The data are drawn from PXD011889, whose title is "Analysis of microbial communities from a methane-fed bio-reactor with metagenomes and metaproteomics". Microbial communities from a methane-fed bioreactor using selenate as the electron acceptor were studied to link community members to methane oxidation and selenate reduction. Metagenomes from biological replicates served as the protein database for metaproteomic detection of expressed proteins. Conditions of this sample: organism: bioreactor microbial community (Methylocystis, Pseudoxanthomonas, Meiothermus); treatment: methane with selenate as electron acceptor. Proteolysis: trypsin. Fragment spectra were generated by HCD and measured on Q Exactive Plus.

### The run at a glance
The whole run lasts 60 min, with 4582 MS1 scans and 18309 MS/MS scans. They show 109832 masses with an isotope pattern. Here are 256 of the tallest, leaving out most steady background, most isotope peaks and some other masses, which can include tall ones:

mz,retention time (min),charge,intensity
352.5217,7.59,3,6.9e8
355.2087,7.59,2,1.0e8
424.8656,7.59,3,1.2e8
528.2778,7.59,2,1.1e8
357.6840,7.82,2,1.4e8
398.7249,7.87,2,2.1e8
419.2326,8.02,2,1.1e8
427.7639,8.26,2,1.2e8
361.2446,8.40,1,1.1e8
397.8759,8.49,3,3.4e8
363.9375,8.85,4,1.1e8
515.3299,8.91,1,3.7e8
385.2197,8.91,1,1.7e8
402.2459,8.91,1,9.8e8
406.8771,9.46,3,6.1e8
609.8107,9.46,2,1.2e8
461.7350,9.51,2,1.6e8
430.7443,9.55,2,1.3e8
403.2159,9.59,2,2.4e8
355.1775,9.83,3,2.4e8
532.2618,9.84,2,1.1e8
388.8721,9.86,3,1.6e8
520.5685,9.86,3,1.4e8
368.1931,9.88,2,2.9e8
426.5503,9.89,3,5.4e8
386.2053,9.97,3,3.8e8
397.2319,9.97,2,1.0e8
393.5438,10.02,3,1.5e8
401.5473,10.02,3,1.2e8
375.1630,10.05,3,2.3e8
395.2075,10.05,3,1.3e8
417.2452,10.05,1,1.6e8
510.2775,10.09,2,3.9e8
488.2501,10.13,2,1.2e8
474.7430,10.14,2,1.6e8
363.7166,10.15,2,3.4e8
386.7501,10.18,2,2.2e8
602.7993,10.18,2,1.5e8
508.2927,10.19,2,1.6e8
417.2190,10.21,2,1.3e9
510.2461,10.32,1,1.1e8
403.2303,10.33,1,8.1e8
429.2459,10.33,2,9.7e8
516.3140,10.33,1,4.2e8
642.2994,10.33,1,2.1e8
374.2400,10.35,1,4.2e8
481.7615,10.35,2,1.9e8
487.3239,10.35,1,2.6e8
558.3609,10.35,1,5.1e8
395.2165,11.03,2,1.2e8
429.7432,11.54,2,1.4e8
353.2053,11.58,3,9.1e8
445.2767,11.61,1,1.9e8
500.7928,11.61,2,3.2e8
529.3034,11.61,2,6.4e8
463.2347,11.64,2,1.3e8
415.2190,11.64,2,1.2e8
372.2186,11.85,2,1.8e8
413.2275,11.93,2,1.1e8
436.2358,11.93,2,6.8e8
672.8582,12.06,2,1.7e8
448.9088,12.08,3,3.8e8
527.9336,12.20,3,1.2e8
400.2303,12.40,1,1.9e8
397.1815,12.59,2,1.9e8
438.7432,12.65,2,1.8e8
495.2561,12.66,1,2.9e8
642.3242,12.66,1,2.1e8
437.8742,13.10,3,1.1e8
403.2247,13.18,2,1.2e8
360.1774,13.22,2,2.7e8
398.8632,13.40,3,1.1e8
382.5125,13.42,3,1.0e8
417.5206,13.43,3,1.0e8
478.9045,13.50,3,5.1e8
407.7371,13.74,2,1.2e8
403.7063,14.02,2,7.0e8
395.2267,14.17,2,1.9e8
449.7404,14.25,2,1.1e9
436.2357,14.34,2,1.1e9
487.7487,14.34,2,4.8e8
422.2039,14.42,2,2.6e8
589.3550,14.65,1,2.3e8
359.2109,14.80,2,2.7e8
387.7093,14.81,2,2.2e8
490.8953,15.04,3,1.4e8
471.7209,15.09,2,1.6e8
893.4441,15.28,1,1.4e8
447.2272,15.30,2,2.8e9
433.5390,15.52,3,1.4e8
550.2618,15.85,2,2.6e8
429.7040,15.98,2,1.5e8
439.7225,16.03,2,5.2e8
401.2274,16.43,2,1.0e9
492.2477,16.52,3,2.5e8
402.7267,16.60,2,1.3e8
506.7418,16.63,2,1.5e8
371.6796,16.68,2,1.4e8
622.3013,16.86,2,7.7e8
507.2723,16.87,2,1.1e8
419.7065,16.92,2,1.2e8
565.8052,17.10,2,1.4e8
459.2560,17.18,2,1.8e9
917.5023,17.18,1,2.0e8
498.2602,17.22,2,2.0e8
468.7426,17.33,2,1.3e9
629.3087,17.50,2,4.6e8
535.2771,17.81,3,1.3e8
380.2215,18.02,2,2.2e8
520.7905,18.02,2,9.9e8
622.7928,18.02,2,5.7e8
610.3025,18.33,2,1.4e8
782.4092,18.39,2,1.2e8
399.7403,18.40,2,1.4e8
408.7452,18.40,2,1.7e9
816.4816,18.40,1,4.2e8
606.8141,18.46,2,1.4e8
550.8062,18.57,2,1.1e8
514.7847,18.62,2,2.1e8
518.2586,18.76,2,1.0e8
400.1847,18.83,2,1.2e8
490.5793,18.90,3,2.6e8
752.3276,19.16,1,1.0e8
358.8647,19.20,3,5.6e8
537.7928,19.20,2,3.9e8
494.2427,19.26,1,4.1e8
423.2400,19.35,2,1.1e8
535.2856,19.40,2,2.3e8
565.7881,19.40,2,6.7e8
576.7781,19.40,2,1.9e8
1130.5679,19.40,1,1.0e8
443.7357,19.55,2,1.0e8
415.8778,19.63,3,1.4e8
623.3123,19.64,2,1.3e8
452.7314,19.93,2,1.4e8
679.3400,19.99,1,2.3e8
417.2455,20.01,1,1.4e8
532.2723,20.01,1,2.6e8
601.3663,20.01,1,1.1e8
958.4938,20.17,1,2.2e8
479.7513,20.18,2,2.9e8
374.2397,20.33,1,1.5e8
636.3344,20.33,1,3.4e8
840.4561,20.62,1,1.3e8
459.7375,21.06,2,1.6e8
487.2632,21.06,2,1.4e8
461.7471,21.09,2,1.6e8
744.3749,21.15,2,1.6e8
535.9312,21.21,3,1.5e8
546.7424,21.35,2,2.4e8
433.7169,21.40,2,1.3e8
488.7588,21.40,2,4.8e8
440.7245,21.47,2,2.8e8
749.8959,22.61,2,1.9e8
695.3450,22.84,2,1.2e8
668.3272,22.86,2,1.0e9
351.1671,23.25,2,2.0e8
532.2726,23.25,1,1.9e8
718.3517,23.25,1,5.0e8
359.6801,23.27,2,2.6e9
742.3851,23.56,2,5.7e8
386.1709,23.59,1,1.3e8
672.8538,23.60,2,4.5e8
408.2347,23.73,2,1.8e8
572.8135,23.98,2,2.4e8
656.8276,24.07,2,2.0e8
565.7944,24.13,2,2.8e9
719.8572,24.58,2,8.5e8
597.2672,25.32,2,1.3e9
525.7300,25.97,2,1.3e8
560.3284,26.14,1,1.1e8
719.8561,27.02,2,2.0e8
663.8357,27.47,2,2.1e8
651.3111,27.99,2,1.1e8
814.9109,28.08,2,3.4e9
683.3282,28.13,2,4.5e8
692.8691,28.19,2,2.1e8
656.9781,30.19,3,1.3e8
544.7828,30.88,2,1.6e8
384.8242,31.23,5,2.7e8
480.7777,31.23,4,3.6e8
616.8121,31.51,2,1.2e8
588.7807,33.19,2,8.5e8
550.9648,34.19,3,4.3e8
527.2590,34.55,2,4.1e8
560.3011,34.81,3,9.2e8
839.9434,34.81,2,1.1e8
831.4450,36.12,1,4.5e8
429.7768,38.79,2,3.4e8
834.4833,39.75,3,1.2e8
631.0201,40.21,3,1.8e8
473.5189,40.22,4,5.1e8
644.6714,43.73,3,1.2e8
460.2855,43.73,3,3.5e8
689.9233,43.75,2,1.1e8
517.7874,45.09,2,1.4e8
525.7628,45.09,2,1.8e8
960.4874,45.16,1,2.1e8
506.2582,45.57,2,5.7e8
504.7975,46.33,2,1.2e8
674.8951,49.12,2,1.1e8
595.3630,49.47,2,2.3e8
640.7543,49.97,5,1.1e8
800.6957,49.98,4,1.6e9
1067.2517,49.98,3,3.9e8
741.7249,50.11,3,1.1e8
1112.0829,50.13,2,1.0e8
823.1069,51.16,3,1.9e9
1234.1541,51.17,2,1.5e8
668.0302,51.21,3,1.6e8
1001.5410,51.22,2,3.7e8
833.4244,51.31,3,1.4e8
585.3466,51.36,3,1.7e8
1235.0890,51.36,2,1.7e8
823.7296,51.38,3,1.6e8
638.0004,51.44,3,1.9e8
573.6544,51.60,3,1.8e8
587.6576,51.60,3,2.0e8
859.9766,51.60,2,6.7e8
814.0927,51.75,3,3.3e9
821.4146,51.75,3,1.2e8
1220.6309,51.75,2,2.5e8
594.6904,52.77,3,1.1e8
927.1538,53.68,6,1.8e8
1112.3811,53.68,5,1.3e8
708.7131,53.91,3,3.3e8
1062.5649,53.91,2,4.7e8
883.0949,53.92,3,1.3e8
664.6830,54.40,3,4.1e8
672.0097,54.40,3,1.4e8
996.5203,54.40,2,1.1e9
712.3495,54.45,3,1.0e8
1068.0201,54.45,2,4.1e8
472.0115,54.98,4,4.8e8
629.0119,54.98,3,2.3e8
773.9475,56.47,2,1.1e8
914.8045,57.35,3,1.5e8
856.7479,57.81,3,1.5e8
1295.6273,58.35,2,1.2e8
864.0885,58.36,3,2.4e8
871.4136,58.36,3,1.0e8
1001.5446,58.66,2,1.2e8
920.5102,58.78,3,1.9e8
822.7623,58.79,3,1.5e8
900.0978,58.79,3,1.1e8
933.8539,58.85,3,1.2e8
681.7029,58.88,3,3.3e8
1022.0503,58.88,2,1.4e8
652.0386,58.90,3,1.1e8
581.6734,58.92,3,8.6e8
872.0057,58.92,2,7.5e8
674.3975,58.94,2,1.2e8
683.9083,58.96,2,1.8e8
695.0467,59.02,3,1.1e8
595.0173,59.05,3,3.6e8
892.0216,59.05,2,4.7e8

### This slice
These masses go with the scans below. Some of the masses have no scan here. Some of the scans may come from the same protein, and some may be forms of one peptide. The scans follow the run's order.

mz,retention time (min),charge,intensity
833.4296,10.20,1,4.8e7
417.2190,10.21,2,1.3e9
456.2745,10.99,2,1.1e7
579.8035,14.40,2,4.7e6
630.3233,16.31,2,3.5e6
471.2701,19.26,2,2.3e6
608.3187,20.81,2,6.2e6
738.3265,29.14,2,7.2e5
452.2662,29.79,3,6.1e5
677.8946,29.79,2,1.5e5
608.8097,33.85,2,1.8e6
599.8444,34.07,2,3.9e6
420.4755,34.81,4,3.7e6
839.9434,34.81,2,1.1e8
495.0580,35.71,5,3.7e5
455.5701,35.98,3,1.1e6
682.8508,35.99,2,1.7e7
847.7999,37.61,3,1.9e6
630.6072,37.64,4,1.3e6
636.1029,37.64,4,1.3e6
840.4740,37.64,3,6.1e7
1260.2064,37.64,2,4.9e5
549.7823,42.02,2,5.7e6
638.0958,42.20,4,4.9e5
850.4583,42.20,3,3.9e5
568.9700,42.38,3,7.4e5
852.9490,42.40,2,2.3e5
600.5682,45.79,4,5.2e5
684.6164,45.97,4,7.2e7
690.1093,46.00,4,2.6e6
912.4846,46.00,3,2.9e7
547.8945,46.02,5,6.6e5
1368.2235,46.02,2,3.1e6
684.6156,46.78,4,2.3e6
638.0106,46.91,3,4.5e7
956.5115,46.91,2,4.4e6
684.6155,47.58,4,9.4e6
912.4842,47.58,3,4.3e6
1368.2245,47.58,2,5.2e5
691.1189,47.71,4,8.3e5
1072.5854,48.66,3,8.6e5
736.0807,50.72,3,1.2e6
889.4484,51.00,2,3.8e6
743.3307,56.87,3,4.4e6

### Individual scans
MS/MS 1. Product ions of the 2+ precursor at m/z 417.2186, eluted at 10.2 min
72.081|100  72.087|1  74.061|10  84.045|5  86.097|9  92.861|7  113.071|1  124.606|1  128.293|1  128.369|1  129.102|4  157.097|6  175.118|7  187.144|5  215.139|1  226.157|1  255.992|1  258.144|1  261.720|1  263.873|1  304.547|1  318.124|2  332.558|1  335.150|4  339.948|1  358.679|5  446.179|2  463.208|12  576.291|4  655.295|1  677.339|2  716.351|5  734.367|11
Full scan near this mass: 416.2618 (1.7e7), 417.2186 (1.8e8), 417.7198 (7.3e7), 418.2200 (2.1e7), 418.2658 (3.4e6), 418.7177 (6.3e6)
Best hit: VGTLQC[Carbamidomethyl]R
Estimated confidence: 99%
Assignments: immonium V (72.081), immonium T (74.061), immonium Q-NH3 (84.045), immonium L/I (86.097), a2 (129.102), b2 (157.097), y1 (175.118), internal-TL-CO (187.144), internal-TL (215.139), b3 (258.144), y2-NH3 (318.124), y2 (335.150), y6-H2O(2+) (358.679), y3-NH3 (446.179), y3 (463.208), y4 (576.291), y5 (677.339), y6-H2O (716.351), y6 (734.367)

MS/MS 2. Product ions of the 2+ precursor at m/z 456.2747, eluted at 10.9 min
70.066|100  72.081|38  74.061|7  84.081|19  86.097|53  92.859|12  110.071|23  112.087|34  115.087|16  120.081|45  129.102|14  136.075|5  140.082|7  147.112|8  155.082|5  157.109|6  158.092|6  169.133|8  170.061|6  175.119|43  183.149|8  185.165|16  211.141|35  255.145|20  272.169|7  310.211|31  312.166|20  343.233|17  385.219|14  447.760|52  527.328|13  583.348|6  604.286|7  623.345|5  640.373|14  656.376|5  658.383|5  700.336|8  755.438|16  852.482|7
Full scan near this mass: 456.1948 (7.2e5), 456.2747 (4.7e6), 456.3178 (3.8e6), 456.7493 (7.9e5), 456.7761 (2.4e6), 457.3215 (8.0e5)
Best hit: RVEVVGPR
Estimated confidence: 99%
Assignments: immonium P (70.066), immonium V (72.081), immonium R-NH3 (112.087), internal-GP (155.082), y1-H2O (157.109), y1-NH3 (158.092), y1 (175.119), y2-NH3 (255.145), y2 (272.169), y3-NH3 (312.166), b3 (385.219), prec-NH3(2+) (447.760), y5 (527.328), b5 (583.348), b6-NH3 (623.345), b6 (640.373), y6 (656.376), y7 (755.438)

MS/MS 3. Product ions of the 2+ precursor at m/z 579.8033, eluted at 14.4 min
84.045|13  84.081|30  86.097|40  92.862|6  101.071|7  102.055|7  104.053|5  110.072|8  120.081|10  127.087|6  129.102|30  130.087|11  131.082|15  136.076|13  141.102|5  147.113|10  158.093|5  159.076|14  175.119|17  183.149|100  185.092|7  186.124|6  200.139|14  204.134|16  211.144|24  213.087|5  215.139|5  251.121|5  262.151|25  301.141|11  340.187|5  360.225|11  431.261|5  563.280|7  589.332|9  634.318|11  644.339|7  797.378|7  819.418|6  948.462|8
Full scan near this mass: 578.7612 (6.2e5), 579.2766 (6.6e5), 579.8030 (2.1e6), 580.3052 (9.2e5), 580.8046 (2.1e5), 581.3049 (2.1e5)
Best hit: PIETEGTAGVGK
Estimated confidence: 99%
Assignments: immonium E-H2O (84.045), immonium K-NH3 (84.081), immonium L/I (86.097), immonium E (102.055), y1-H2O (129.102), y1-NH3 (130.087), internal-GT-CO (131.082), y1 (147.113), internal-GT (159.076), a2 (183.149), y2-H2O (186.124), y2 (204.134), b2 (211.144), b3 (340.187), y4 (360.225), y5 (431.261), y7 (589.332), y9 (819.418), y10 (948.462)

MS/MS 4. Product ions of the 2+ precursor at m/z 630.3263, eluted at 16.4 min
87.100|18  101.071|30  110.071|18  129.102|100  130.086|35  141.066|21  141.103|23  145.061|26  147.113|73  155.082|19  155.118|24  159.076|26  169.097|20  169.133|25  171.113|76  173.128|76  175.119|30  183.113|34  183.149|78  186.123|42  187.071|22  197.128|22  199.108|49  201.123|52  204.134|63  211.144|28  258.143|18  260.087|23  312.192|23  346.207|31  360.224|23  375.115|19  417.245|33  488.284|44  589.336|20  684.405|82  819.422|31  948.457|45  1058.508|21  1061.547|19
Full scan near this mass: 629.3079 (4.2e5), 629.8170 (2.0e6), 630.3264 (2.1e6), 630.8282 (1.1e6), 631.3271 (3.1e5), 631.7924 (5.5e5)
Against scan 3, the neutral mass is about 101.05 Da heavier. Shared peaks include scan 3's y1, y2, y4, y7, y9 and y10. Shifted by that mass: that scan's b2 to 312.192 (b3 here).
Best hit: TPIETEGTAGVGK
Estimated confidence: 98%
Assignments: y1-H2O (129.102), y1-NH3 (130.086), y1 (147.113), a2 (171.113), y2-H2O (186.123), b2 (199.108), y2 (204.134), y6-NH3(2+) (258.143), b3 (312.192), y4 (360.224), y7 (589.336), y9 (819.422), y10 (948.457), y11 (1061.547)

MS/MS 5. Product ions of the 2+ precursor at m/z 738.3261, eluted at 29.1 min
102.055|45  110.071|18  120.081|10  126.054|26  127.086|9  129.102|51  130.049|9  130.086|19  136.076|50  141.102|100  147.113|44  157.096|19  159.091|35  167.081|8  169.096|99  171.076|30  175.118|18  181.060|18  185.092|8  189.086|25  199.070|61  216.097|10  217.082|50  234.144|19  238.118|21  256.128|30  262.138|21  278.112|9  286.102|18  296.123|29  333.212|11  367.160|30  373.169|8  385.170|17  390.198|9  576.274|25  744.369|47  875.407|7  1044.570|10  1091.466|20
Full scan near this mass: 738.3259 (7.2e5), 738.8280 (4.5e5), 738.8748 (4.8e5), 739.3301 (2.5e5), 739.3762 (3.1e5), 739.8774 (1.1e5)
Best hit: ESPASEMPAWQDK
Estimated confidence: 99%
Assignments: a1 (102.055), y1-H2O (129.102), y1-NH3 (130.086), internal-PA-CO (141.102), y1 (147.113), internal-SP-CO (157.096), immonium W (159.091), internal-SP-H2O (167.081), internal-PA (169.096), internal-SP (185.092), a2 (189.086), b2-H2O (199.070), b2 (217.082), internal-SPA-H2O (238.118), internal-SPA (256.128), y2 (262.138), b3-H2O (296.123), b4-H2O (367.160), y3-NH3 (373.169), b4 (385.170), y3 (390.198), y4 (576.274), y6 (744.369), y7 (875.407), y9 (1091.466)

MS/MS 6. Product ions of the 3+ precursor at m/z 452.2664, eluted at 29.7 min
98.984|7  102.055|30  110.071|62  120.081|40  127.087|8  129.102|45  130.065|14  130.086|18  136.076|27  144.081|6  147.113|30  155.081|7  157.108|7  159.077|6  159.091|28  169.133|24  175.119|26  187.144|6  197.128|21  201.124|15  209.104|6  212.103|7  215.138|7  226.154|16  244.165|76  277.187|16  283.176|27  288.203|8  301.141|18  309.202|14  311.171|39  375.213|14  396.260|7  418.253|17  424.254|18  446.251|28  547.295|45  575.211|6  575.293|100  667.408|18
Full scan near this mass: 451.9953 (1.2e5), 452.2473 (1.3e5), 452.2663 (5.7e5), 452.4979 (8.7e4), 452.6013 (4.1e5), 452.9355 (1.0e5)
Best hit: RFAAEIGGPVIPK
Estimated confidence: 99%
Assignments: immonium E (102.055), immonium F (120.081), y1-H2O (129.102), y1-NH3 (130.086), b2-NH3(2+) (144.081), y1 (147.113), internal-GGP (212.103), y2-H2O (226.154), y2 (244.165), y5(2+) (277.187), internal-GGPV (311.171), b3 (375.213), a4 (418.253), b4 (446.251), a5 (547.295), b5 (575.293), y7 (667.408)

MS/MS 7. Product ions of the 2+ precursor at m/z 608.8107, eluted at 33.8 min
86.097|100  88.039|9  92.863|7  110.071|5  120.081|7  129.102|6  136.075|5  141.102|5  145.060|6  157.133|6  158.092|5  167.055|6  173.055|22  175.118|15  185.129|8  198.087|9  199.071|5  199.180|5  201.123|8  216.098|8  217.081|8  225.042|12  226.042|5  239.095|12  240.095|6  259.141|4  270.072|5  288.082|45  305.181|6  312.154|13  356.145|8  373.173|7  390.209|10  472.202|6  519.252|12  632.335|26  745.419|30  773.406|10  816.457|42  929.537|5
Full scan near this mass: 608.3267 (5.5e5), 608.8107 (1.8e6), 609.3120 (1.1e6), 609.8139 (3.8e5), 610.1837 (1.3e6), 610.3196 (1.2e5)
Best hit: DGEVALLENTR
Estimated confidence: 99%
Assignments: immonium L/I (86.097), a1 (88.039), a2 (145.060), internal-AL-CO (157.133), y1-NH3 (158.092), b2 (173.055), y1 (175.118), internal-AL (185.129), internal-NT-H2O (198.087), internal-NT (216.098), y2-NH3 (259.141), y3 (390.209), b5 (472.202), y4 (519.252), y5 (632.335), y6 (745.419), y7 (816.457)

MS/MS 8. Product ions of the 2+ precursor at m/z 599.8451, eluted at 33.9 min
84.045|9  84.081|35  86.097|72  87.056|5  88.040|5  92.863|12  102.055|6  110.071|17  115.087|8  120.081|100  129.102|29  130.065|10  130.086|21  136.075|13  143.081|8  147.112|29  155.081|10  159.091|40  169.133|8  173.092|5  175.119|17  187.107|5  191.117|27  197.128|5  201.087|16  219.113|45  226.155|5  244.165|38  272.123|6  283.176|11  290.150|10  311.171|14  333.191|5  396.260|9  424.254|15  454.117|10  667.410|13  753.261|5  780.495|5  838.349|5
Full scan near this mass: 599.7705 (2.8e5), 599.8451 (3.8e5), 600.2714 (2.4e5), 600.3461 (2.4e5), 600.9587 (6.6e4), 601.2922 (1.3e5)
Compared with scan 6, this peptide measures about 156.10 Da lighter. Shared peaks include scan 6's y1, y2 and y7. Moved by the same mass: that scan's b3 to 219.113 (b2 here), b4 to 290.150 (b3 here).
Best hit: FAAEIGGPVIPK
Estimated confidence: 99%
Assignments: immonium E-H2O (84.045), immonium K-NH3 (84.081), immonium L/I (86.097), immonium E (102.055), internal-AA-CO (115.087), immonium F (120.081), y1-H2O (129.102), y1-NH3 (130.086), internal-AA (143.081), y1 (147.112), internal-GP (155.081), internal-PV-CO (169.133), internal-AE-CO (173.092), a2 (191.117), internal-PV (197.128), internal-AE (201.087), b2 (219.113), y2-H2O (226.155), y2 (244.165), internal-AAE (272.123), b3 (290.150), internal-GGPV (311.171), y7 (667.410), y8 (780.495)

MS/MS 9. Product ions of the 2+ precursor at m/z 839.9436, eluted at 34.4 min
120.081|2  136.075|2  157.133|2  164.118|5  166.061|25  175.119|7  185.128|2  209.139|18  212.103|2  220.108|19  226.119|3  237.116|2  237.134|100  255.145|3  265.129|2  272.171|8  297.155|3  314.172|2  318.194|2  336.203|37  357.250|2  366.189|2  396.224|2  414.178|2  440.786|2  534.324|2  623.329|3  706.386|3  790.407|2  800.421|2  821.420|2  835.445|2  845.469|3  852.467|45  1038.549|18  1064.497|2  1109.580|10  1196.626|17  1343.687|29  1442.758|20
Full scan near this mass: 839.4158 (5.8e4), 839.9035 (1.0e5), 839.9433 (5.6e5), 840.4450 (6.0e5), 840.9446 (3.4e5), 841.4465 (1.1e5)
Best hit: VHVFSAWPQAVANPR
Estimated confidence: 99%
Assignments: immonium F (120.081), y1 (175.119), a2 (209.139), internal-NP (212.103), internal-PQ (226.119), b2 (237.134), y2-NH3 (255.145), y2 (272.171), internal-PQA (297.155), b3-H2O (318.194), b3 (336.203), internal-PQAV (396.224), b6-H2O (623.329), y14(2+) (790.407), y8-NH3 (835.445), y8 (852.467), y9 (1038.549), y10 (1109.580), y11 (1196.626), y12 (1343.687), y13 (1442.758)

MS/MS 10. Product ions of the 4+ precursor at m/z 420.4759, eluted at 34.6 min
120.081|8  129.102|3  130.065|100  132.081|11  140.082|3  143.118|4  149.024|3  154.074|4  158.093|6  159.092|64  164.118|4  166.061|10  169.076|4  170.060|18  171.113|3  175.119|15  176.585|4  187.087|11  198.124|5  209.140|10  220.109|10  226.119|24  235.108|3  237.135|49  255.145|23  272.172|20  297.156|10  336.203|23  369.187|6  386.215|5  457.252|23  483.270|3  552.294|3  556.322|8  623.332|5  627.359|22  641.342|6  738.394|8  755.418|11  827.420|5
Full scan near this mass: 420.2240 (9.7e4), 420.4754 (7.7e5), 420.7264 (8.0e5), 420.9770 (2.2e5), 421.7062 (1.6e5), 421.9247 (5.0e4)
Same neutral mass as scan 9, at another charge and at about the same time. The peaks in common include that scan's b2, b3, y1 and y2.
Best hit: VHVFSAWPQAVANPR
Estimated confidence: 99%
Assignments: immonium F (120.081), internal-AV-CO (143.118), y1-NH3 (158.093), immonium W (159.092), internal-AV (171.113), y1 (175.119), internal-PQ-CO (198.124), a2 (209.140), internal-PQ (226.119), internal-FS (235.108), b2 (237.135), y2-NH3 (255.145), y2 (272.172), internal-PQA (297.156), b3 (336.203), y3-NH3 (369.187), y3 (386.215), y4 (457.252), b4 (483.270), b5-H2O (552.294), y5 (556.322), b6-H2O (623.332), y6 (627.359), b6 (641.342), y7-NH3 (738.394), y7 (755.418), b7 (827.420)

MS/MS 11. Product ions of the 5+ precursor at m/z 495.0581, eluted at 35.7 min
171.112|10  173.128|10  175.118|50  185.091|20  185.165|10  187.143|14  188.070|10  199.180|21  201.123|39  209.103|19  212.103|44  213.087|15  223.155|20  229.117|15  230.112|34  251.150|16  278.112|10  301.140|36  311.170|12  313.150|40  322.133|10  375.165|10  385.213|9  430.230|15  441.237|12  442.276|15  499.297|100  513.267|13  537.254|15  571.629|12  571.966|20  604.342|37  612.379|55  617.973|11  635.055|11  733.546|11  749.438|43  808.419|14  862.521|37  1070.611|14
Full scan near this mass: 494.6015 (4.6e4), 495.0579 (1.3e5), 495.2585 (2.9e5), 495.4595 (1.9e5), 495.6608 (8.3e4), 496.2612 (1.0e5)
Best hit: VTQTTIDPGGYMHAHLHLGPGLR
Estimated confidence: 99%
Assignments: internal-LG (171.112), a2 (173.128), y1 (175.118), internal-DP-CO (185.091), b2 (201.123), internal-HA (209.103), internal-PGG (212.103), internal-DP (213.087), internal-HL-CO (223.155), internal-ID (229.117), internal-TQ (230.112), internal-HL (251.150), internal-GGY (278.112), b3-H2O (311.170), internal-PGGY (375.165), b4 (430.230), y4 (442.276), y5 (499.297), b5-H2O (513.267), b15(3+) (537.254), y16(3+) (571.629), y16(3+) M+1 (571.966), y11(2+) (604.342), y6 (612.379), y7 (749.438), y15(2+) (808.419), y8 (862.521), y10 (1070.611)

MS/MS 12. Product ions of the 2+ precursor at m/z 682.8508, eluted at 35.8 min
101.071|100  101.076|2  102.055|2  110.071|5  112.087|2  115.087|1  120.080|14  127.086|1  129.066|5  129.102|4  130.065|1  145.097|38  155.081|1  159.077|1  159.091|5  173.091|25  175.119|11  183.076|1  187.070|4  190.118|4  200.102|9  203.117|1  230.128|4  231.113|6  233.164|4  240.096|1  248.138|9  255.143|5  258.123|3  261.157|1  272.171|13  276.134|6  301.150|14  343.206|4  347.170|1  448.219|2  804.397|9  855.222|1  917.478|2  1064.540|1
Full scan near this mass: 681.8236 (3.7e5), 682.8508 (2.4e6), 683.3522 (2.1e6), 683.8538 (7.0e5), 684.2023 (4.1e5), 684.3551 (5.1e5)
Best hit: TAQFIGEQFAPR
Estimated confidence: 99%
Assignments: immonium Q (101.071), immonium E (102.055), immonium R-NH3 (112.087), immonium F (120.080), a2 (145.097), b2-H2O (155.081), internal-GE-CO (159.077), b2 (173.091), y1 (175.119), internal-GE (187.070), internal-AQ (200.102), internal-FI-CO (233.164), internal-QF-CO (248.138), y2-NH3 (255.143), internal-FI (261.157), y2 (272.171), internal-QF (276.134), b3 (301.150), y3 (343.206), internal-AQF (347.170), b4 (448.219), y7 (804.397), y8 (917.478), y9 (1064.540)

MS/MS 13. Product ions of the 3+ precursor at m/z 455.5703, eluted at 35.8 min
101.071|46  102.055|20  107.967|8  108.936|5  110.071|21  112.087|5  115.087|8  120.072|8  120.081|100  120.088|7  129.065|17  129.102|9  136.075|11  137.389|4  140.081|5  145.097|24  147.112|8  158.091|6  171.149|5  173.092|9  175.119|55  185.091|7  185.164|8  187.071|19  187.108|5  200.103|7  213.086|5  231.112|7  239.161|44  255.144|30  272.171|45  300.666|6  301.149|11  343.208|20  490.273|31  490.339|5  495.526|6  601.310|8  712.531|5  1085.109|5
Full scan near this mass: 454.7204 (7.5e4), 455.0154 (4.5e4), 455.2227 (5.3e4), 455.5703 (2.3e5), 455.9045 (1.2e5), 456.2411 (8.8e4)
The same neutral mass as scan 12, at another charge and at about the same time. Shared peaks include scan 12's b2, b3, y1, y2 and y3.
Best hit: TAQFIGEQFAPR
Estimated confidence: 99%
Assignments: immonium Q (101.071), immonium E (102.055), immonium R-NH3 (112.087), immonium F (120.081), a2 (145.097), y1-NH3 (158.091), b2 (173.092), y1 (175.119), internal-GE (187.071), internal-AQ (200.103), y2-NH3 (255.144), y2 (272.171), b3 (301.149), y3 (343.208), y4 (490.273)

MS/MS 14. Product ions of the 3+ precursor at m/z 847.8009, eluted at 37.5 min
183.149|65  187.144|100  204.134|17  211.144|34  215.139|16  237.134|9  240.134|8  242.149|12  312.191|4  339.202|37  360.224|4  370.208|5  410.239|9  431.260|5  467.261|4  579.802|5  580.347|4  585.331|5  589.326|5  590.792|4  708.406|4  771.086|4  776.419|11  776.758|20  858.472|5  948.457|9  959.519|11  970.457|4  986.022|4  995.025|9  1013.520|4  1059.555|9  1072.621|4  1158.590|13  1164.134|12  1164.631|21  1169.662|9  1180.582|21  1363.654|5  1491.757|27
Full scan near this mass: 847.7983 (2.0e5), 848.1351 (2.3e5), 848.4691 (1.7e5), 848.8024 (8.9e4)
Best hit: unidentified

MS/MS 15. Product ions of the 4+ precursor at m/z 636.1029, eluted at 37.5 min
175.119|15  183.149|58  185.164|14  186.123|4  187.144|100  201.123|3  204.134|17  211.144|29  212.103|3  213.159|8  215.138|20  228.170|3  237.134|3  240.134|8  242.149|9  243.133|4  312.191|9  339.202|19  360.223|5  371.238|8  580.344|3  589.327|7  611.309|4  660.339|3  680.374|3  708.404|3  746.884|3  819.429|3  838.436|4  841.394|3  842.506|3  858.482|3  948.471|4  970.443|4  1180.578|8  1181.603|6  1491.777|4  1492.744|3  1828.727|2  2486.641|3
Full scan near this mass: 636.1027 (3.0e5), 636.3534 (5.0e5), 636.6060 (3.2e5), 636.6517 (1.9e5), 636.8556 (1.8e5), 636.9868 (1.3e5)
Best hit: TIPLQAGLQKPLTPIETEGTAGVGK plus a sodium ion in place of a proton (+21.982 Da), site not determined
Estimated confidence: 40%
Assignments: internal-IP-CO (183.149), y2-H2O (186.123), a2 (187.144), y2 (204.134), internal-IP (211.144), b2 (215.138), internal-LQ (242.149), internal-IE (243.133), b3 (312.191), internal-PLQ (339.202), y4 (360.223), internal-PLQAGL (580.344), y7 (589.327), y9 (841.394), y10 (970.443), y12 (1180.578)

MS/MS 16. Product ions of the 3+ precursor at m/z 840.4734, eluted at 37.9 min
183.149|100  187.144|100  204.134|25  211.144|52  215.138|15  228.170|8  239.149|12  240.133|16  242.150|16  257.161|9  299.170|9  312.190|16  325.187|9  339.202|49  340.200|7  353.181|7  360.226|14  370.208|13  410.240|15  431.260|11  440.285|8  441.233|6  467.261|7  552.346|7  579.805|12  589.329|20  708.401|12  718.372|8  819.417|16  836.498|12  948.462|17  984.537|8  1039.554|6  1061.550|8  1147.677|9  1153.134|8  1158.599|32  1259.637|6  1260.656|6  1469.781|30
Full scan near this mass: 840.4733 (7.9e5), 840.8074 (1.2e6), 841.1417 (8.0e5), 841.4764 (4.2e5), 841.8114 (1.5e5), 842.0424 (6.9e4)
Against scan 4, this peptide measures about 1259.76 Da heavier. Recurring here: scan 4's y2, y4, y7, y9, y10 and y11.
Best hit: TIPLQAGLQKPLTPIETEGTAGVGK
Estimated confidence: 99%
Assignments: internal-IP-CO (183.149), a2 (187.144), y2 (204.134), internal-IP (211.144), b2 (215.138), internal-LQ (242.150), internal-QK (257.161), internal-GLQ (299.170), b3 (312.190), internal-PLQ (339.202), y4 (360.226), internal-LQAG (370.208), internal-PLQA (410.240), y5 (431.260), internal-KPLT (440.285), internal-TPIE (441.233), internal-PLQAG (467.261), y12(2+) (579.805), y7 (589.329), y8 (718.372), y9 (819.417), y10 (948.462), y21-NH3(2+) (1039.554), y11 (1061.550), b11 (1147.677), y23(2+) (1153.134), y12 (1158.599), y13 (1259.637), y15 (1469.781)

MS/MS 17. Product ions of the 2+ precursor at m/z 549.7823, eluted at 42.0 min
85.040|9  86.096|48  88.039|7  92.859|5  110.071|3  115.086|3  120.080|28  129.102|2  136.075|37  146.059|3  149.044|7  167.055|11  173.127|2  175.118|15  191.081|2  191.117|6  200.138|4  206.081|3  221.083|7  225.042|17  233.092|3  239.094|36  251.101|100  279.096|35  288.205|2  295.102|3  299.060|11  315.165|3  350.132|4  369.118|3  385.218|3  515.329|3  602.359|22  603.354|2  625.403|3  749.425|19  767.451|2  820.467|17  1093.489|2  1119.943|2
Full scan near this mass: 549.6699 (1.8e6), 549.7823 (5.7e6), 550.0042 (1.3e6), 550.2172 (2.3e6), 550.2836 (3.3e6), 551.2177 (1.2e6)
Best hit: DYAFSINLR
Estimated confidence: 99%
Assignments: immonium L/I (86.096), a1 (88.039), immonium F (120.080), immonium Y (136.075), y1 (175.118), a2 (251.101), b2 (279.096), y2 (288.205), internal-SIN (315.165), b3 (350.132), y3-NH3 (385.218), y4 (515.329), y5 (602.359), y6 (749.425), y7 (820.467)

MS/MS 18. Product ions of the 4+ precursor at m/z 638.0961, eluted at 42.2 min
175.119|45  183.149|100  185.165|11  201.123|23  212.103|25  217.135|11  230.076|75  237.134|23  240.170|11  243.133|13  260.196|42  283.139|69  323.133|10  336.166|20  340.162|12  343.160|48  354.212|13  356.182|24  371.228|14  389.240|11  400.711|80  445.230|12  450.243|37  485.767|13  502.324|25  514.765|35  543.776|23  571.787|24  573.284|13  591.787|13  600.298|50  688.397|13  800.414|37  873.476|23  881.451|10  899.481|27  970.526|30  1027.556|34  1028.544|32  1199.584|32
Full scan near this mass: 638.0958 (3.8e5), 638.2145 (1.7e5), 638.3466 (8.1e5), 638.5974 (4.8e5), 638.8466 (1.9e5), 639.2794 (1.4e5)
Best hit: HVHAQINVEGGGPIIGPGQWIEIK
Estimated confidence: 99%
Assignments: internal-GGP (212.103), b2 (237.134), internal-IE (243.133), y2 (260.196), internal-PGQ (283.139), internal-GPGQ (340.162), internal-NVE (343.160), b3-H2O (356.182), y3-H2O (371.228), y3 (389.240), b7(2+) (400.711), b4 (445.230), b8(2+) (450.243), y8(2+) (485.767), y4 (502.324), b9(2+) (514.765), b11(2+) (571.787), b5 (573.284), b12-NH3(2+) (591.787), b12(2+) (600.298), y5 (688.397), b7 (800.414), y7 (873.476), b8 (899.481), y8 (970.526), y9 (1027.556), b12 (1199.584)

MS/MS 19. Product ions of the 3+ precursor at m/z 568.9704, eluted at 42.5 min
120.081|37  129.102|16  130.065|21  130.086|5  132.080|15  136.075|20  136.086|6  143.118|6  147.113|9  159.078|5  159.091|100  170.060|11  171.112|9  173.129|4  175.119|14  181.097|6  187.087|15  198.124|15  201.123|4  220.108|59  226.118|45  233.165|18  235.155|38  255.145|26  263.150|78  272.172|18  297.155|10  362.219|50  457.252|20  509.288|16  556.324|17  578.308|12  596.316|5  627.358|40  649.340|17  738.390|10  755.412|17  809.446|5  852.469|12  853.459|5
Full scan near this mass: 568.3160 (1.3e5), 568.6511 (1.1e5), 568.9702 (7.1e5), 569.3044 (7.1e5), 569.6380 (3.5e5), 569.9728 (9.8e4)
Against scan 10, this peptide measures about 26.01 Da heavier. Recurring here: that scan's y1, y2, y4, y5, y6 and y7. Shifted by that mass: scan 10's b2 to 263.150, b3 to 362.219, b4 to 509.288.
Best hit: [Delta:H(2)C(2)]-VHVFSAWPQAVANPR
Estimated confidence: 90%
Assignments: immonium F (120.081), b2(2+) (132.080), internal-AV-CO (143.118), internal-SA (159.078), immonium W (159.091), internal-AV (171.112), y1 (175.119), internal-PQ-CO (198.124), internal-PQ (226.118), a2 (235.155), b4(2+) (255.145), b2 (263.150), y2 (272.172), internal-PQA (297.155), b3 (362.219), y4 (457.252), b4 (509.288), y5 (556.324), b5-H2O (578.308), b5 (596.316), y6 (627.358), b6-H2O (649.340), y7-NH3 (738.390), y7 (755.412), y8 (852.469)

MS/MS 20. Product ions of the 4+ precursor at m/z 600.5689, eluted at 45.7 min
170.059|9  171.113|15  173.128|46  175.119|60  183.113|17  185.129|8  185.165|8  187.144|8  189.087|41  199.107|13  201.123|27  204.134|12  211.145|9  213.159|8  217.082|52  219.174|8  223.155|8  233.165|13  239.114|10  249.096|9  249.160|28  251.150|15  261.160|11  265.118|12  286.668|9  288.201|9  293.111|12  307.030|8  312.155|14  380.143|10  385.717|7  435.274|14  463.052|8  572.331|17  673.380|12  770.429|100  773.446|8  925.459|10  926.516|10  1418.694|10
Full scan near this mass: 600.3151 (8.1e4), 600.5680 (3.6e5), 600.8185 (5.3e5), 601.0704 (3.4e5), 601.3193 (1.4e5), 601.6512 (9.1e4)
Best hit: ISEYIFQHLNN[Deamidated]IGVPTHFIR
Estimated confidence: 40%
Next best: ISEYIFQHLN[Deamidated]NIGVPTHFIR 35%; ISEYIFQ[Deamidated]HLNNIGVPTHFIR 10%
Assignments (best match): internal-IG (171.113), a2 (173.128), y1 (175.119), b2-H2O (183.113), internal-SE-CO (189.087), internal-PT (199.107), b2 (201.123), internal-SE (217.082), internal-HL-CO (223.155), internal-IF-CO (233.165), internal-TH (239.114), internal-HL (251.150), internal-IF (261.160), internal-EY-CO (265.118), y4(2+) (286.668), y2 (288.201), internal-EY (293.111), b3-H2O (312.155), internal-SEY (380.143), y6(2+) (385.717), y3 (435.274), y4 (572.331), y5 (673.380), y6 (770.429), y8 (926.516)

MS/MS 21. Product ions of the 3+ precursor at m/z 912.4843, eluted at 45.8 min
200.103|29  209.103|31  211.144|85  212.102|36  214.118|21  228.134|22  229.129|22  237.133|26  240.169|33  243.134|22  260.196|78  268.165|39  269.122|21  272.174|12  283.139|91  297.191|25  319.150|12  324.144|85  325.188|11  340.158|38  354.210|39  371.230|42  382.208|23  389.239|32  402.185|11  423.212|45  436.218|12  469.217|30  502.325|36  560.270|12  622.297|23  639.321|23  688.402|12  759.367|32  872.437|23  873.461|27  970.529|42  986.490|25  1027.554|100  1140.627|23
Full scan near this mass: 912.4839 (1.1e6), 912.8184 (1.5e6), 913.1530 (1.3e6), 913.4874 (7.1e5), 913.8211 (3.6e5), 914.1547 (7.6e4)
Against scan 18, the neutral mass is about 186.08 Da heavier. The peaks in common include scan 18's y2, y3, y4, y5, y8 and y9. Moved by the same mass: scan 18's b2 to 423.212 (b3 here), b5 to 759.367 (b6 here), b7 to 986.490 (b8 here).
Best hit: WHVHAQINVEGGGPIIGPGQWIEIK
Estimated confidence: 99%
Assignments: internal-AQ (200.103), internal-HA (209.103), internal-PI (211.144), internal-GGP (212.102), internal-NV (214.118), internal-IN (228.134), internal-HV (237.133), internal-IE (243.134), y2 (260.196), internal-GPI (268.165), internal-GGGP (269.122), internal-PGQ (283.139), b2 (324.144), internal-GGPI (325.188), internal-GPGQ (340.158), y3-H2O (371.230), y3 (389.239), b3 (423.212), internal-PGQW (469.217), y4 (502.325), b4 (560.270), y5 (688.402), b6 (759.367), y8 (970.529), b8 (986.490), y9 (1027.554), y10 (1140.627)

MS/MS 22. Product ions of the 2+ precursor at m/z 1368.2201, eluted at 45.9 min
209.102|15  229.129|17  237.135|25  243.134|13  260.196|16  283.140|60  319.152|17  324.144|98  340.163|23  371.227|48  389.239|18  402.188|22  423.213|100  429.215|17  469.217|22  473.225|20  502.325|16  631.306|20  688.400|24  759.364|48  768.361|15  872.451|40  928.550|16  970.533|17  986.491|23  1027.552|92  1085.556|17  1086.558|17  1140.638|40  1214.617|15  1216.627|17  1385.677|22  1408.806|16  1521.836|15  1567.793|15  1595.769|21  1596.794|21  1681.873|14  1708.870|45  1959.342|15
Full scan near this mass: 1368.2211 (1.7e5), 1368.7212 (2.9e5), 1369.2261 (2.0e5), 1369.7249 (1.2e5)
Same neutral mass as scan 21, in a different charge state and at about the same time. Shared peaks include scan 21's b8, y2, y3, y4, y5, y8, y9 and y10.
Best hit: WHVHAQINVEGGGPIIGPGQWIEIK
Estimated confidence: 99%
Assignments: internal-HA (209.102), internal-HV (237.135), internal-IE (243.134), y2 (260.196), internal-PGQ (283.140), b2 (324.144), internal-GPGQ (340.163), y3-H2O (371.227), y3 (389.239), b3 (423.213), internal-WIE (429.215), internal-PGQW (469.217), y4 (502.325), b5 (631.306), y5 (688.400), b6 (759.364), b7 (872.451), y8 (970.533), b8 (986.491), y9 (1027.552), b9 (1085.556), b9 M+1 (1086.558), y10 (1140.638), b10 (1214.617), b13 (1385.677), y15 (1521.836), b16 (1708.870)

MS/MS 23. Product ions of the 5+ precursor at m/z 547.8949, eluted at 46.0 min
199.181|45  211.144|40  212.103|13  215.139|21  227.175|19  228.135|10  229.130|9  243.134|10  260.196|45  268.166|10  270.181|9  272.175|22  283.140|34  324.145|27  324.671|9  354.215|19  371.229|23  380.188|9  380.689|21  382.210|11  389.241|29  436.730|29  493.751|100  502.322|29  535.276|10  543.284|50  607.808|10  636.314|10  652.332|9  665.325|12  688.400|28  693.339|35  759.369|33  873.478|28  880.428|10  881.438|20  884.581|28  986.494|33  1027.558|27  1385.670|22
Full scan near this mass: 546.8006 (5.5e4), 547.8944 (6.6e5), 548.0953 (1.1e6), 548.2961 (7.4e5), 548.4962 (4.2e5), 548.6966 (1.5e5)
Same neutral mass as scan 21, at another charge and at about the same time. Recurring here: that scan's b2, b6, b8, y2, y3, y4, y5 and y9.
Best hit: WHVHAQINVEGGGPIIGPGQWIEIK
Estimated confidence: 99%
Assignments: internal-II-CO (199.181), internal-PI (211.144), internal-GGP (212.103), internal-IE-CO (215.139), internal-II (227.175), internal-IN (228.135), internal-IE (243.134), y2 (260.196), internal-GPI (268.166), internal-PGQ (283.140), b2 (324.145), y3-H2O (371.229), b6(2+) (380.188), y3 (389.241), b7(2+) (436.730), b8(2+) (493.751), y4 (502.322), b9(2+) (543.284), b10(2+) (607.808), b11(2+) (636.314), y5 (688.400), b13(2+) (693.339), b6 (759.369), y7 (873.478), b8 (986.494), y9 (1027.558), b13 (1385.670)

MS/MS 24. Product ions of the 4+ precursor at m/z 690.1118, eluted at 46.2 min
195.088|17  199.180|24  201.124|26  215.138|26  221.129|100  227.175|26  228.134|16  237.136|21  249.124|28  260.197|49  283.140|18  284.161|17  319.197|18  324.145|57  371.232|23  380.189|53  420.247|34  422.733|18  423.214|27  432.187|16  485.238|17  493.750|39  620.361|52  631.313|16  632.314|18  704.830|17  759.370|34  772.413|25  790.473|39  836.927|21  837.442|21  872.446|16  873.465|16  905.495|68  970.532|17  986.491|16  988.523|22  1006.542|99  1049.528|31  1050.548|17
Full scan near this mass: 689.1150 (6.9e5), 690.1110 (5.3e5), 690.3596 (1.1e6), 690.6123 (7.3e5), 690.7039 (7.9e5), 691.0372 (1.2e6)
Best hit: no peptide assigned

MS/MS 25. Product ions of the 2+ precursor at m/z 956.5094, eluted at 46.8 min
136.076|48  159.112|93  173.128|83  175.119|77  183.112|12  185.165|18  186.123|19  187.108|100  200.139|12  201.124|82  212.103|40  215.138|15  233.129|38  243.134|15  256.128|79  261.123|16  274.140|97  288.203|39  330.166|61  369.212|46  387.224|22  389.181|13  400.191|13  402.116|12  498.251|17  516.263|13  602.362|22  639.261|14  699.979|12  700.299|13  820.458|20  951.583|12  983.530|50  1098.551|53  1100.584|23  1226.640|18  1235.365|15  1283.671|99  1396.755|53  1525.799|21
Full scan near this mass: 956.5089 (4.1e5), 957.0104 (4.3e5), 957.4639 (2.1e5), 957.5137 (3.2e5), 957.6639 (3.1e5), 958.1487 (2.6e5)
Relative to scan 17, the neutral mass is about 813.45 Da heavier. Recurring here: scan 17's y1, y2 and y5.
Best hit: SVSLEIGKDYAFSINLR
Estimated confidence: 99%
Assignments: immonium Y (136.076), a2 (159.112), internal-SL-CO (173.128), y1 (175.119), internal-SL-H2O (183.112), internal-GK (186.123), b2 (187.108), internal-SL (201.124), internal-LE-CO (215.138), internal-LE (243.134), b3-H2O (256.128), b3 (274.140), y2 (288.203), internal-SLE (330.166), b4-H2O (369.212), b4 (387.224), b5-H2O (498.251), b5 (516.263), y5 (602.362), y8 (983.530), y9 (1098.551), y10 (1226.640), y11 (1283.671), y12 (1396.755), y13 (1525.799)

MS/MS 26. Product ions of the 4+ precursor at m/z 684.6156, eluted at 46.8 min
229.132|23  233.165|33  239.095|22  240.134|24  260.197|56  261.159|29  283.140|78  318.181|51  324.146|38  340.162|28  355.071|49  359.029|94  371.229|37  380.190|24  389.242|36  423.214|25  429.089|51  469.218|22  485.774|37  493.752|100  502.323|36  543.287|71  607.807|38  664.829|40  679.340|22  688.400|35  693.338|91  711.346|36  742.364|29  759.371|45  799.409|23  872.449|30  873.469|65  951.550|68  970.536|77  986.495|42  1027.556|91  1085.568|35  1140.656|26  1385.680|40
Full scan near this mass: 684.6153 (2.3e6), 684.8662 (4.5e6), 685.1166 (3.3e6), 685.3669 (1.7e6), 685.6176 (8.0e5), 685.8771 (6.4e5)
Same neutral mass as scan 21, in a different charge state. The peaks in common include that scan's b6, b8, y2, y3, y4, y5, y8 and y9.
Best hit: WHVHAQINVEGGGPIIGPGQWIEIK
Estimated confidence: 98%
Assignments: y2 (260.197), internal-PGQ (283.140), b2 (324.146), internal-GPGQ (340.162), y3-H2O (371.229), b6(2+) (380.190), y3 (389.242), b3 (423.214), internal-PGQW (469.218), y8(2+) (485.774), b8(2+) (493.752), y4 (502.323), b9(2+) (543.287), b10(2+) (607.807), b12(2+) (664.829), y5 (688.400), b13(2+) (693.338), internal-PGQWIE (711.346), b6 (759.371), b7 (872.449), y8 (970.536), b8 (986.495), y9 (1027.556), b9 (1085.568), y10 (1140.656), b13 (1385.680)

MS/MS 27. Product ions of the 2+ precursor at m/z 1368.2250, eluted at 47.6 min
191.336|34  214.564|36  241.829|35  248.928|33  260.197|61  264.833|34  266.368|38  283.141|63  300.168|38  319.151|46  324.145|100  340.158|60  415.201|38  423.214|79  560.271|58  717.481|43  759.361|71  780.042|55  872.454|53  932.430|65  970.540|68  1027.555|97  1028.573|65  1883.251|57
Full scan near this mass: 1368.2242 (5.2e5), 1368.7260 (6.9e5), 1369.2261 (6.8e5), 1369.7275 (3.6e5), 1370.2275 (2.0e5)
The same neutral mass as scan 26, at another charge. The peaks in common include scan 26's b2, b3, b6, b7, y2, y8 and y9.
Best hit: WHVHAQINVEGGGPIIGPGQWIEIK
Estimated confidence: 90%
Assignments: y2 (260.197), internal-PGQ (283.141), internal-WI (300.168), b2 (324.145), internal-GPGQ (340.158), b3 (423.214), b4 (560.271), b6 (759.361), b7 (872.454), y8 (970.540), y9 (1027.555)

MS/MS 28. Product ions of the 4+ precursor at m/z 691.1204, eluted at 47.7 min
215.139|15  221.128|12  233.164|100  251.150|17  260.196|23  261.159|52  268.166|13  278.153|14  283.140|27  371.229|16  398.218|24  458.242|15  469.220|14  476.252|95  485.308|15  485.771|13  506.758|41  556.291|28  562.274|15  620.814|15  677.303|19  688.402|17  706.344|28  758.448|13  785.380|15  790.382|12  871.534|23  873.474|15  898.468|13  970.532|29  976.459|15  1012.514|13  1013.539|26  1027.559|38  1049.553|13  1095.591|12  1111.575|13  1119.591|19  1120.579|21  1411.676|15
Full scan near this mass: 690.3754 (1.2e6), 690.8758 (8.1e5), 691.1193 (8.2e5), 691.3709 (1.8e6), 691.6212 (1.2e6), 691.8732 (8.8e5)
Best hit: [Delta:H(2)C(2)]-WHVHAQINVEGGGPIIGPGQWIEIK
Estimated confidence: 35%
Assignments: y2 (260.196), internal-GPI (268.166), internal-PGQ (283.140), y3-H2O (371.229), internal-PGQW (469.220), y8(2+) (485.771), b8(2+) (506.758), b9(2+) (556.291), b10(2+) (620.814), y5 (688.402), b13(2+) (706.344), b6 (785.380), y7 (873.474), b7 (898.468), y8 (970.532), b8 (1012.514), y9 (1027.559), b9 (1111.575), b13 (1411.676)

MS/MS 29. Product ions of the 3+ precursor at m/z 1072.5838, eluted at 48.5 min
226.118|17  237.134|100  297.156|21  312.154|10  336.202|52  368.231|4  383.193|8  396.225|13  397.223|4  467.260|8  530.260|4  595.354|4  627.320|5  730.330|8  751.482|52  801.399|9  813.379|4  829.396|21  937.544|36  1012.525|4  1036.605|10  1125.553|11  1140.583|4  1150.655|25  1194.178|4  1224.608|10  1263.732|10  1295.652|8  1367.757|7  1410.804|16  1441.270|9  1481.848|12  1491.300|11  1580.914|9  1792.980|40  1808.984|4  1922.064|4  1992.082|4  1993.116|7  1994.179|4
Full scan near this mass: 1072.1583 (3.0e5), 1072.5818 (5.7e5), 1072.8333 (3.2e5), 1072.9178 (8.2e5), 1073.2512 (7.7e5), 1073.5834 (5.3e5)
Best hit: unassigned

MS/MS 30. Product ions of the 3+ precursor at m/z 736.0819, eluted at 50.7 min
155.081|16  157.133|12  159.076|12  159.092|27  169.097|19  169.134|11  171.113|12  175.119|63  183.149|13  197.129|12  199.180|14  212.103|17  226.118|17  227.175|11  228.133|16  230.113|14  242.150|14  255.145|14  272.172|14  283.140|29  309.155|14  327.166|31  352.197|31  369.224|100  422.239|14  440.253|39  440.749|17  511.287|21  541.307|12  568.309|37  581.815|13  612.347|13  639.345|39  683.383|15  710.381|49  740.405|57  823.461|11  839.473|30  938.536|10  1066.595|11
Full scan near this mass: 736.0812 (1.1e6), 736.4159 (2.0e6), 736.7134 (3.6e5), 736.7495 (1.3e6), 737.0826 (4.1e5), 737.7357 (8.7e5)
Best hit: unassigned

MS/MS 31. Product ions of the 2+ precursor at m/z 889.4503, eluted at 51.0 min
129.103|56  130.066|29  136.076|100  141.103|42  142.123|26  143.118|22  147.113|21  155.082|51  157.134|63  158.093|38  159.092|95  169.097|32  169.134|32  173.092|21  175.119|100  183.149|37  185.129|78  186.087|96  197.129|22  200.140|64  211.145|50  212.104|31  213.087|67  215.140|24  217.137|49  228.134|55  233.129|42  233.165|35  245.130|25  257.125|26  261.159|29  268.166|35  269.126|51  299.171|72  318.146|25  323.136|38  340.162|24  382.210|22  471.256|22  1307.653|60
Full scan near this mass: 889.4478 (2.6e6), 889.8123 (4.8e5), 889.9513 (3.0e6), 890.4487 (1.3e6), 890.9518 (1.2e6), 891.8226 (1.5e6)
Best hit: LANATPYGLAAYFYSR
Estimated confidence: 40%
Assignments: immonium Y (136.076), a2 (157.134), y1-NH3 (158.093), y1 (175.119), b2 (185.129), internal-ANA (257.125), b3 (299.171), internal-PYG (318.146), b5 (471.256), y11 (1307.653)

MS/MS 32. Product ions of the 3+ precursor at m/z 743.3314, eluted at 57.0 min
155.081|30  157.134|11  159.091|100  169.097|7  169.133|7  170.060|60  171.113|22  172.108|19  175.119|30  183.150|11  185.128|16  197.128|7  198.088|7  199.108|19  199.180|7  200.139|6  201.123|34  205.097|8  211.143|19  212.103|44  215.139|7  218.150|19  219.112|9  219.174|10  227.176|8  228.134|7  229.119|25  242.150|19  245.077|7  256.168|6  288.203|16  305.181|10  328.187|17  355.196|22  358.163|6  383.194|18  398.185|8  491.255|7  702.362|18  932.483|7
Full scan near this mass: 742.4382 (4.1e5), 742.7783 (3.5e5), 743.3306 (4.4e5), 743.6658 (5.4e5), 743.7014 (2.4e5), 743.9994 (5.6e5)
Best hit: no reliable match

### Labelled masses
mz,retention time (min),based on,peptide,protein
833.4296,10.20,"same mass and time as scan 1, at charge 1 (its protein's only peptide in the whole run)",VGTLQC[Carbamidomethyl]R,DUF992 domain-containing protein (A0A9W6GV81) (rests on one peptide)
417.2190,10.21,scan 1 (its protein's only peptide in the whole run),VGTLQC[Carbamidomethyl]R,DUF992 domain-containing protein (A0A9W6GV81) (rests on one peptide)
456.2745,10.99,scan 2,RVEVVGPR,secF
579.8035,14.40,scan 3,PIETEGTAGVGK,Methane monooxygenase/ammonia monooxygenase subunit B (A0A9W6GU36)
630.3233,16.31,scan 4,TPIETEGTAGVGK,Methane monooxygenase/ammonia monooxygenase subunit B (A0A9W6GU36)
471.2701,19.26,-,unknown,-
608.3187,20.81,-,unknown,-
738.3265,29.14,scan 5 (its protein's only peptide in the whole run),ESPASEMPAWQDK,Probable potassium transport system protein Kup (A0A9W6GVZ7) (rests on one peptide)
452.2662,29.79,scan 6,RFAAEIGGPVIPK,Methane monooxygenase/ammonia monooxygenase subunit B (A0A9W6GU36)
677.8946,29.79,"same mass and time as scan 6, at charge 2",RFAAEIGGPVIPK,Methane monooxygenase/ammonia monooxygenase subunit B (A0A9W6GU36)
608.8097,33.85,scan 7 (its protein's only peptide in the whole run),DGEVALLENTR,pgk (rests on one peptide)
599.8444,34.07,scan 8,FAAEIGGPVIPK,Methane monooxygenase/ammonia monooxygenase subunit B (A0A9W6GU36)
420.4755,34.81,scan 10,VHVFSAWPQAVANPR,Methane monooxygenase/ammonia monooxygenase subunit B (A0A9W6GU36)
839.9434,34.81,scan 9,VHVFSAWPQAVANPR,Methane monooxygenase/ammonia monooxygenase subunit B (A0A9W6GU36)
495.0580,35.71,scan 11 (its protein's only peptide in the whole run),VTQTTIDPGGYMHAHLHLGPGLR,Cupin domain-containing protein (A0A3G8MD54) (rests on one peptide)
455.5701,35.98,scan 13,TAQFIGEQFAPR,Methane monooxygenase/ammonia monooxygenase subunit B (A0A9W6GU36)
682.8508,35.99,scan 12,TAQFIGEQFAPR,Methane monooxygenase/ammonia monooxygenase subunit B (A0A9W6GU36)
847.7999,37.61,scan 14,unknown,-
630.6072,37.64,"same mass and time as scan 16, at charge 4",TIPLQAGLQKPLTPIETEGTAGVGK,Methane monooxygenase/ammonia monooxygenase subunit B (A0A9W6GU36)
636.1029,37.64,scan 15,TIPLQAGLQKPLTPIETEGTAGVGK + a sodium ion in place of a proton (+21.982 Da) (site open) (only a guess),"Methane monooxygenase/ammonia monooxygenase subunit B (A0A9W6GU36), if the peptide is right"
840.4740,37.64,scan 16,TIPLQAGLQKPLTPIETEGTAGVGK,Methane monooxygenase/ammonia monooxygenase subunit B (A0A9W6GU36)
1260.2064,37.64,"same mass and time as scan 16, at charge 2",TIPLQAGLQKPLTPIETEGTAGVGK,Methane monooxygenase/ammonia monooxygenase subunit B (A0A9W6GU36)
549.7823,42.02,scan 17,DYAFSINLR,Methane monooxygenase/ammonia monooxygenase subunit B (A0A9W6GU36)
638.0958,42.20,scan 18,HVHAQINVEGGGPIIGPGQWIEIK,Methane monooxygenase/ammonia monooxygenase subunit B (A0A9W6GU36)
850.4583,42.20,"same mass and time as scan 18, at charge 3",HVHAQINVEGGGPIIGPGQWIEIK,Methane monooxygenase/ammonia monooxygenase subunit B (A0A9W6GU36)
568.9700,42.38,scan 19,[Delta:H(2)C(2)]-VHVFSAWPQAVANPR,Methane monooxygenase/ammonia monooxygenase subunit B (A0A9W6GU36)
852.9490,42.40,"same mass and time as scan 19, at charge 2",[Delta:H(2)C(2)]-VHVFSAWPQAVANPR,Methane monooxygenase/ammonia monooxygenase subunit B (A0A9W6GU36)
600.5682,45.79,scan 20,ISEYIFQHLNN[Deamidated]IGVPTHFIR (uncertain),purC1
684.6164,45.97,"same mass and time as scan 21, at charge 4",WHVHAQINVEGGGPIIGPGQWIEIK,Methane monooxygenase/ammonia monooxygenase subunit B (A0A9W6GU36)
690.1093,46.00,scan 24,unknown,-
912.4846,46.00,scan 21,WHVHAQINVEGGGPIIGPGQWIEIK,Methane monooxygenase/ammonia monooxygenase subunit B (A0A9W6GU36)
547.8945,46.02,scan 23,WHVHAQINVEGGGPIIGPGQWIEIK,Methane monooxygenase/ammonia monooxygenase subunit B (A0A9W6GU36)
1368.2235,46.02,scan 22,WHVHAQINVEGGGPIIGPGQWIEIK,Methane monooxygenase/ammonia monooxygenase subunit B (A0A9W6GU36)
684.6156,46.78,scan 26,WHVHAQINVEGGGPIIGPGQWIEIK,Methane monooxygenase/ammonia monooxygenase subunit B (A0A9W6GU36)
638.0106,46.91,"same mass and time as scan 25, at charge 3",SVSLEIGKDYAFSINLR,Methane monooxygenase/ammonia monooxygenase subunit B (A0A9W6GU36)
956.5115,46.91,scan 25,SVSLEIGKDYAFSINLR,Methane monooxygenase/ammonia monooxygenase subunit B (A0A9W6GU36)
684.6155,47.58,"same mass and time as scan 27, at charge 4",WHVHAQINVEGGGPIIGPGQWIEIK,Methane monooxygenase/ammonia monooxygenase subunit B (A0A9W6GU36)
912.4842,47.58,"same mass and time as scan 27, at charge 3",WHVHAQINVEGGGPIIGPGQWIEIK,Methane monooxygenase/ammonia monooxygenase subunit B (A0A9W6GU36)
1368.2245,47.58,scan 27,WHVHAQINVEGGGPIIGPGQWIEIK,Methane monooxygenase/ammonia monooxygenase subunit B (A0A9W6GU36)
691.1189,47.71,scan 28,[Delta:H(2)C(2)]-WHVHAQINVEGGGPIIGPGQWIEIK (only a guess),"Methane monooxygenase/ammonia monooxygenase subunit B (A0A9W6GU36), if the peptide is right"
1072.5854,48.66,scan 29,unknown,-
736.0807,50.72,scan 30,unknown,-
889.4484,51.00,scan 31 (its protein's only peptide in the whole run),LANATPYGLAAYFYSR (only a guess),"NAD-dependent succinate-semialdehyde dehydrogenase (A0ABX6EDT6), if the peptide is right (rests on one peptide)"
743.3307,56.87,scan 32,unknown,-

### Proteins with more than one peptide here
- Scans 3, 4, 6, 8, 9, 10, 12, 13, 16, 17, 18, 19, 21, 22, 23, 25, 26 and 27: 11 peptides of Methane monooxygenase/ammonia monooxygenase subunit B (LMG27198_06180, A0A9W6GU36, Methylocystis echinoides). These scans cover residues 67-81, 97-125, 132-156, 257-281 and 400-412 of its 419 residues. Scans 15 and 28 may belong here too.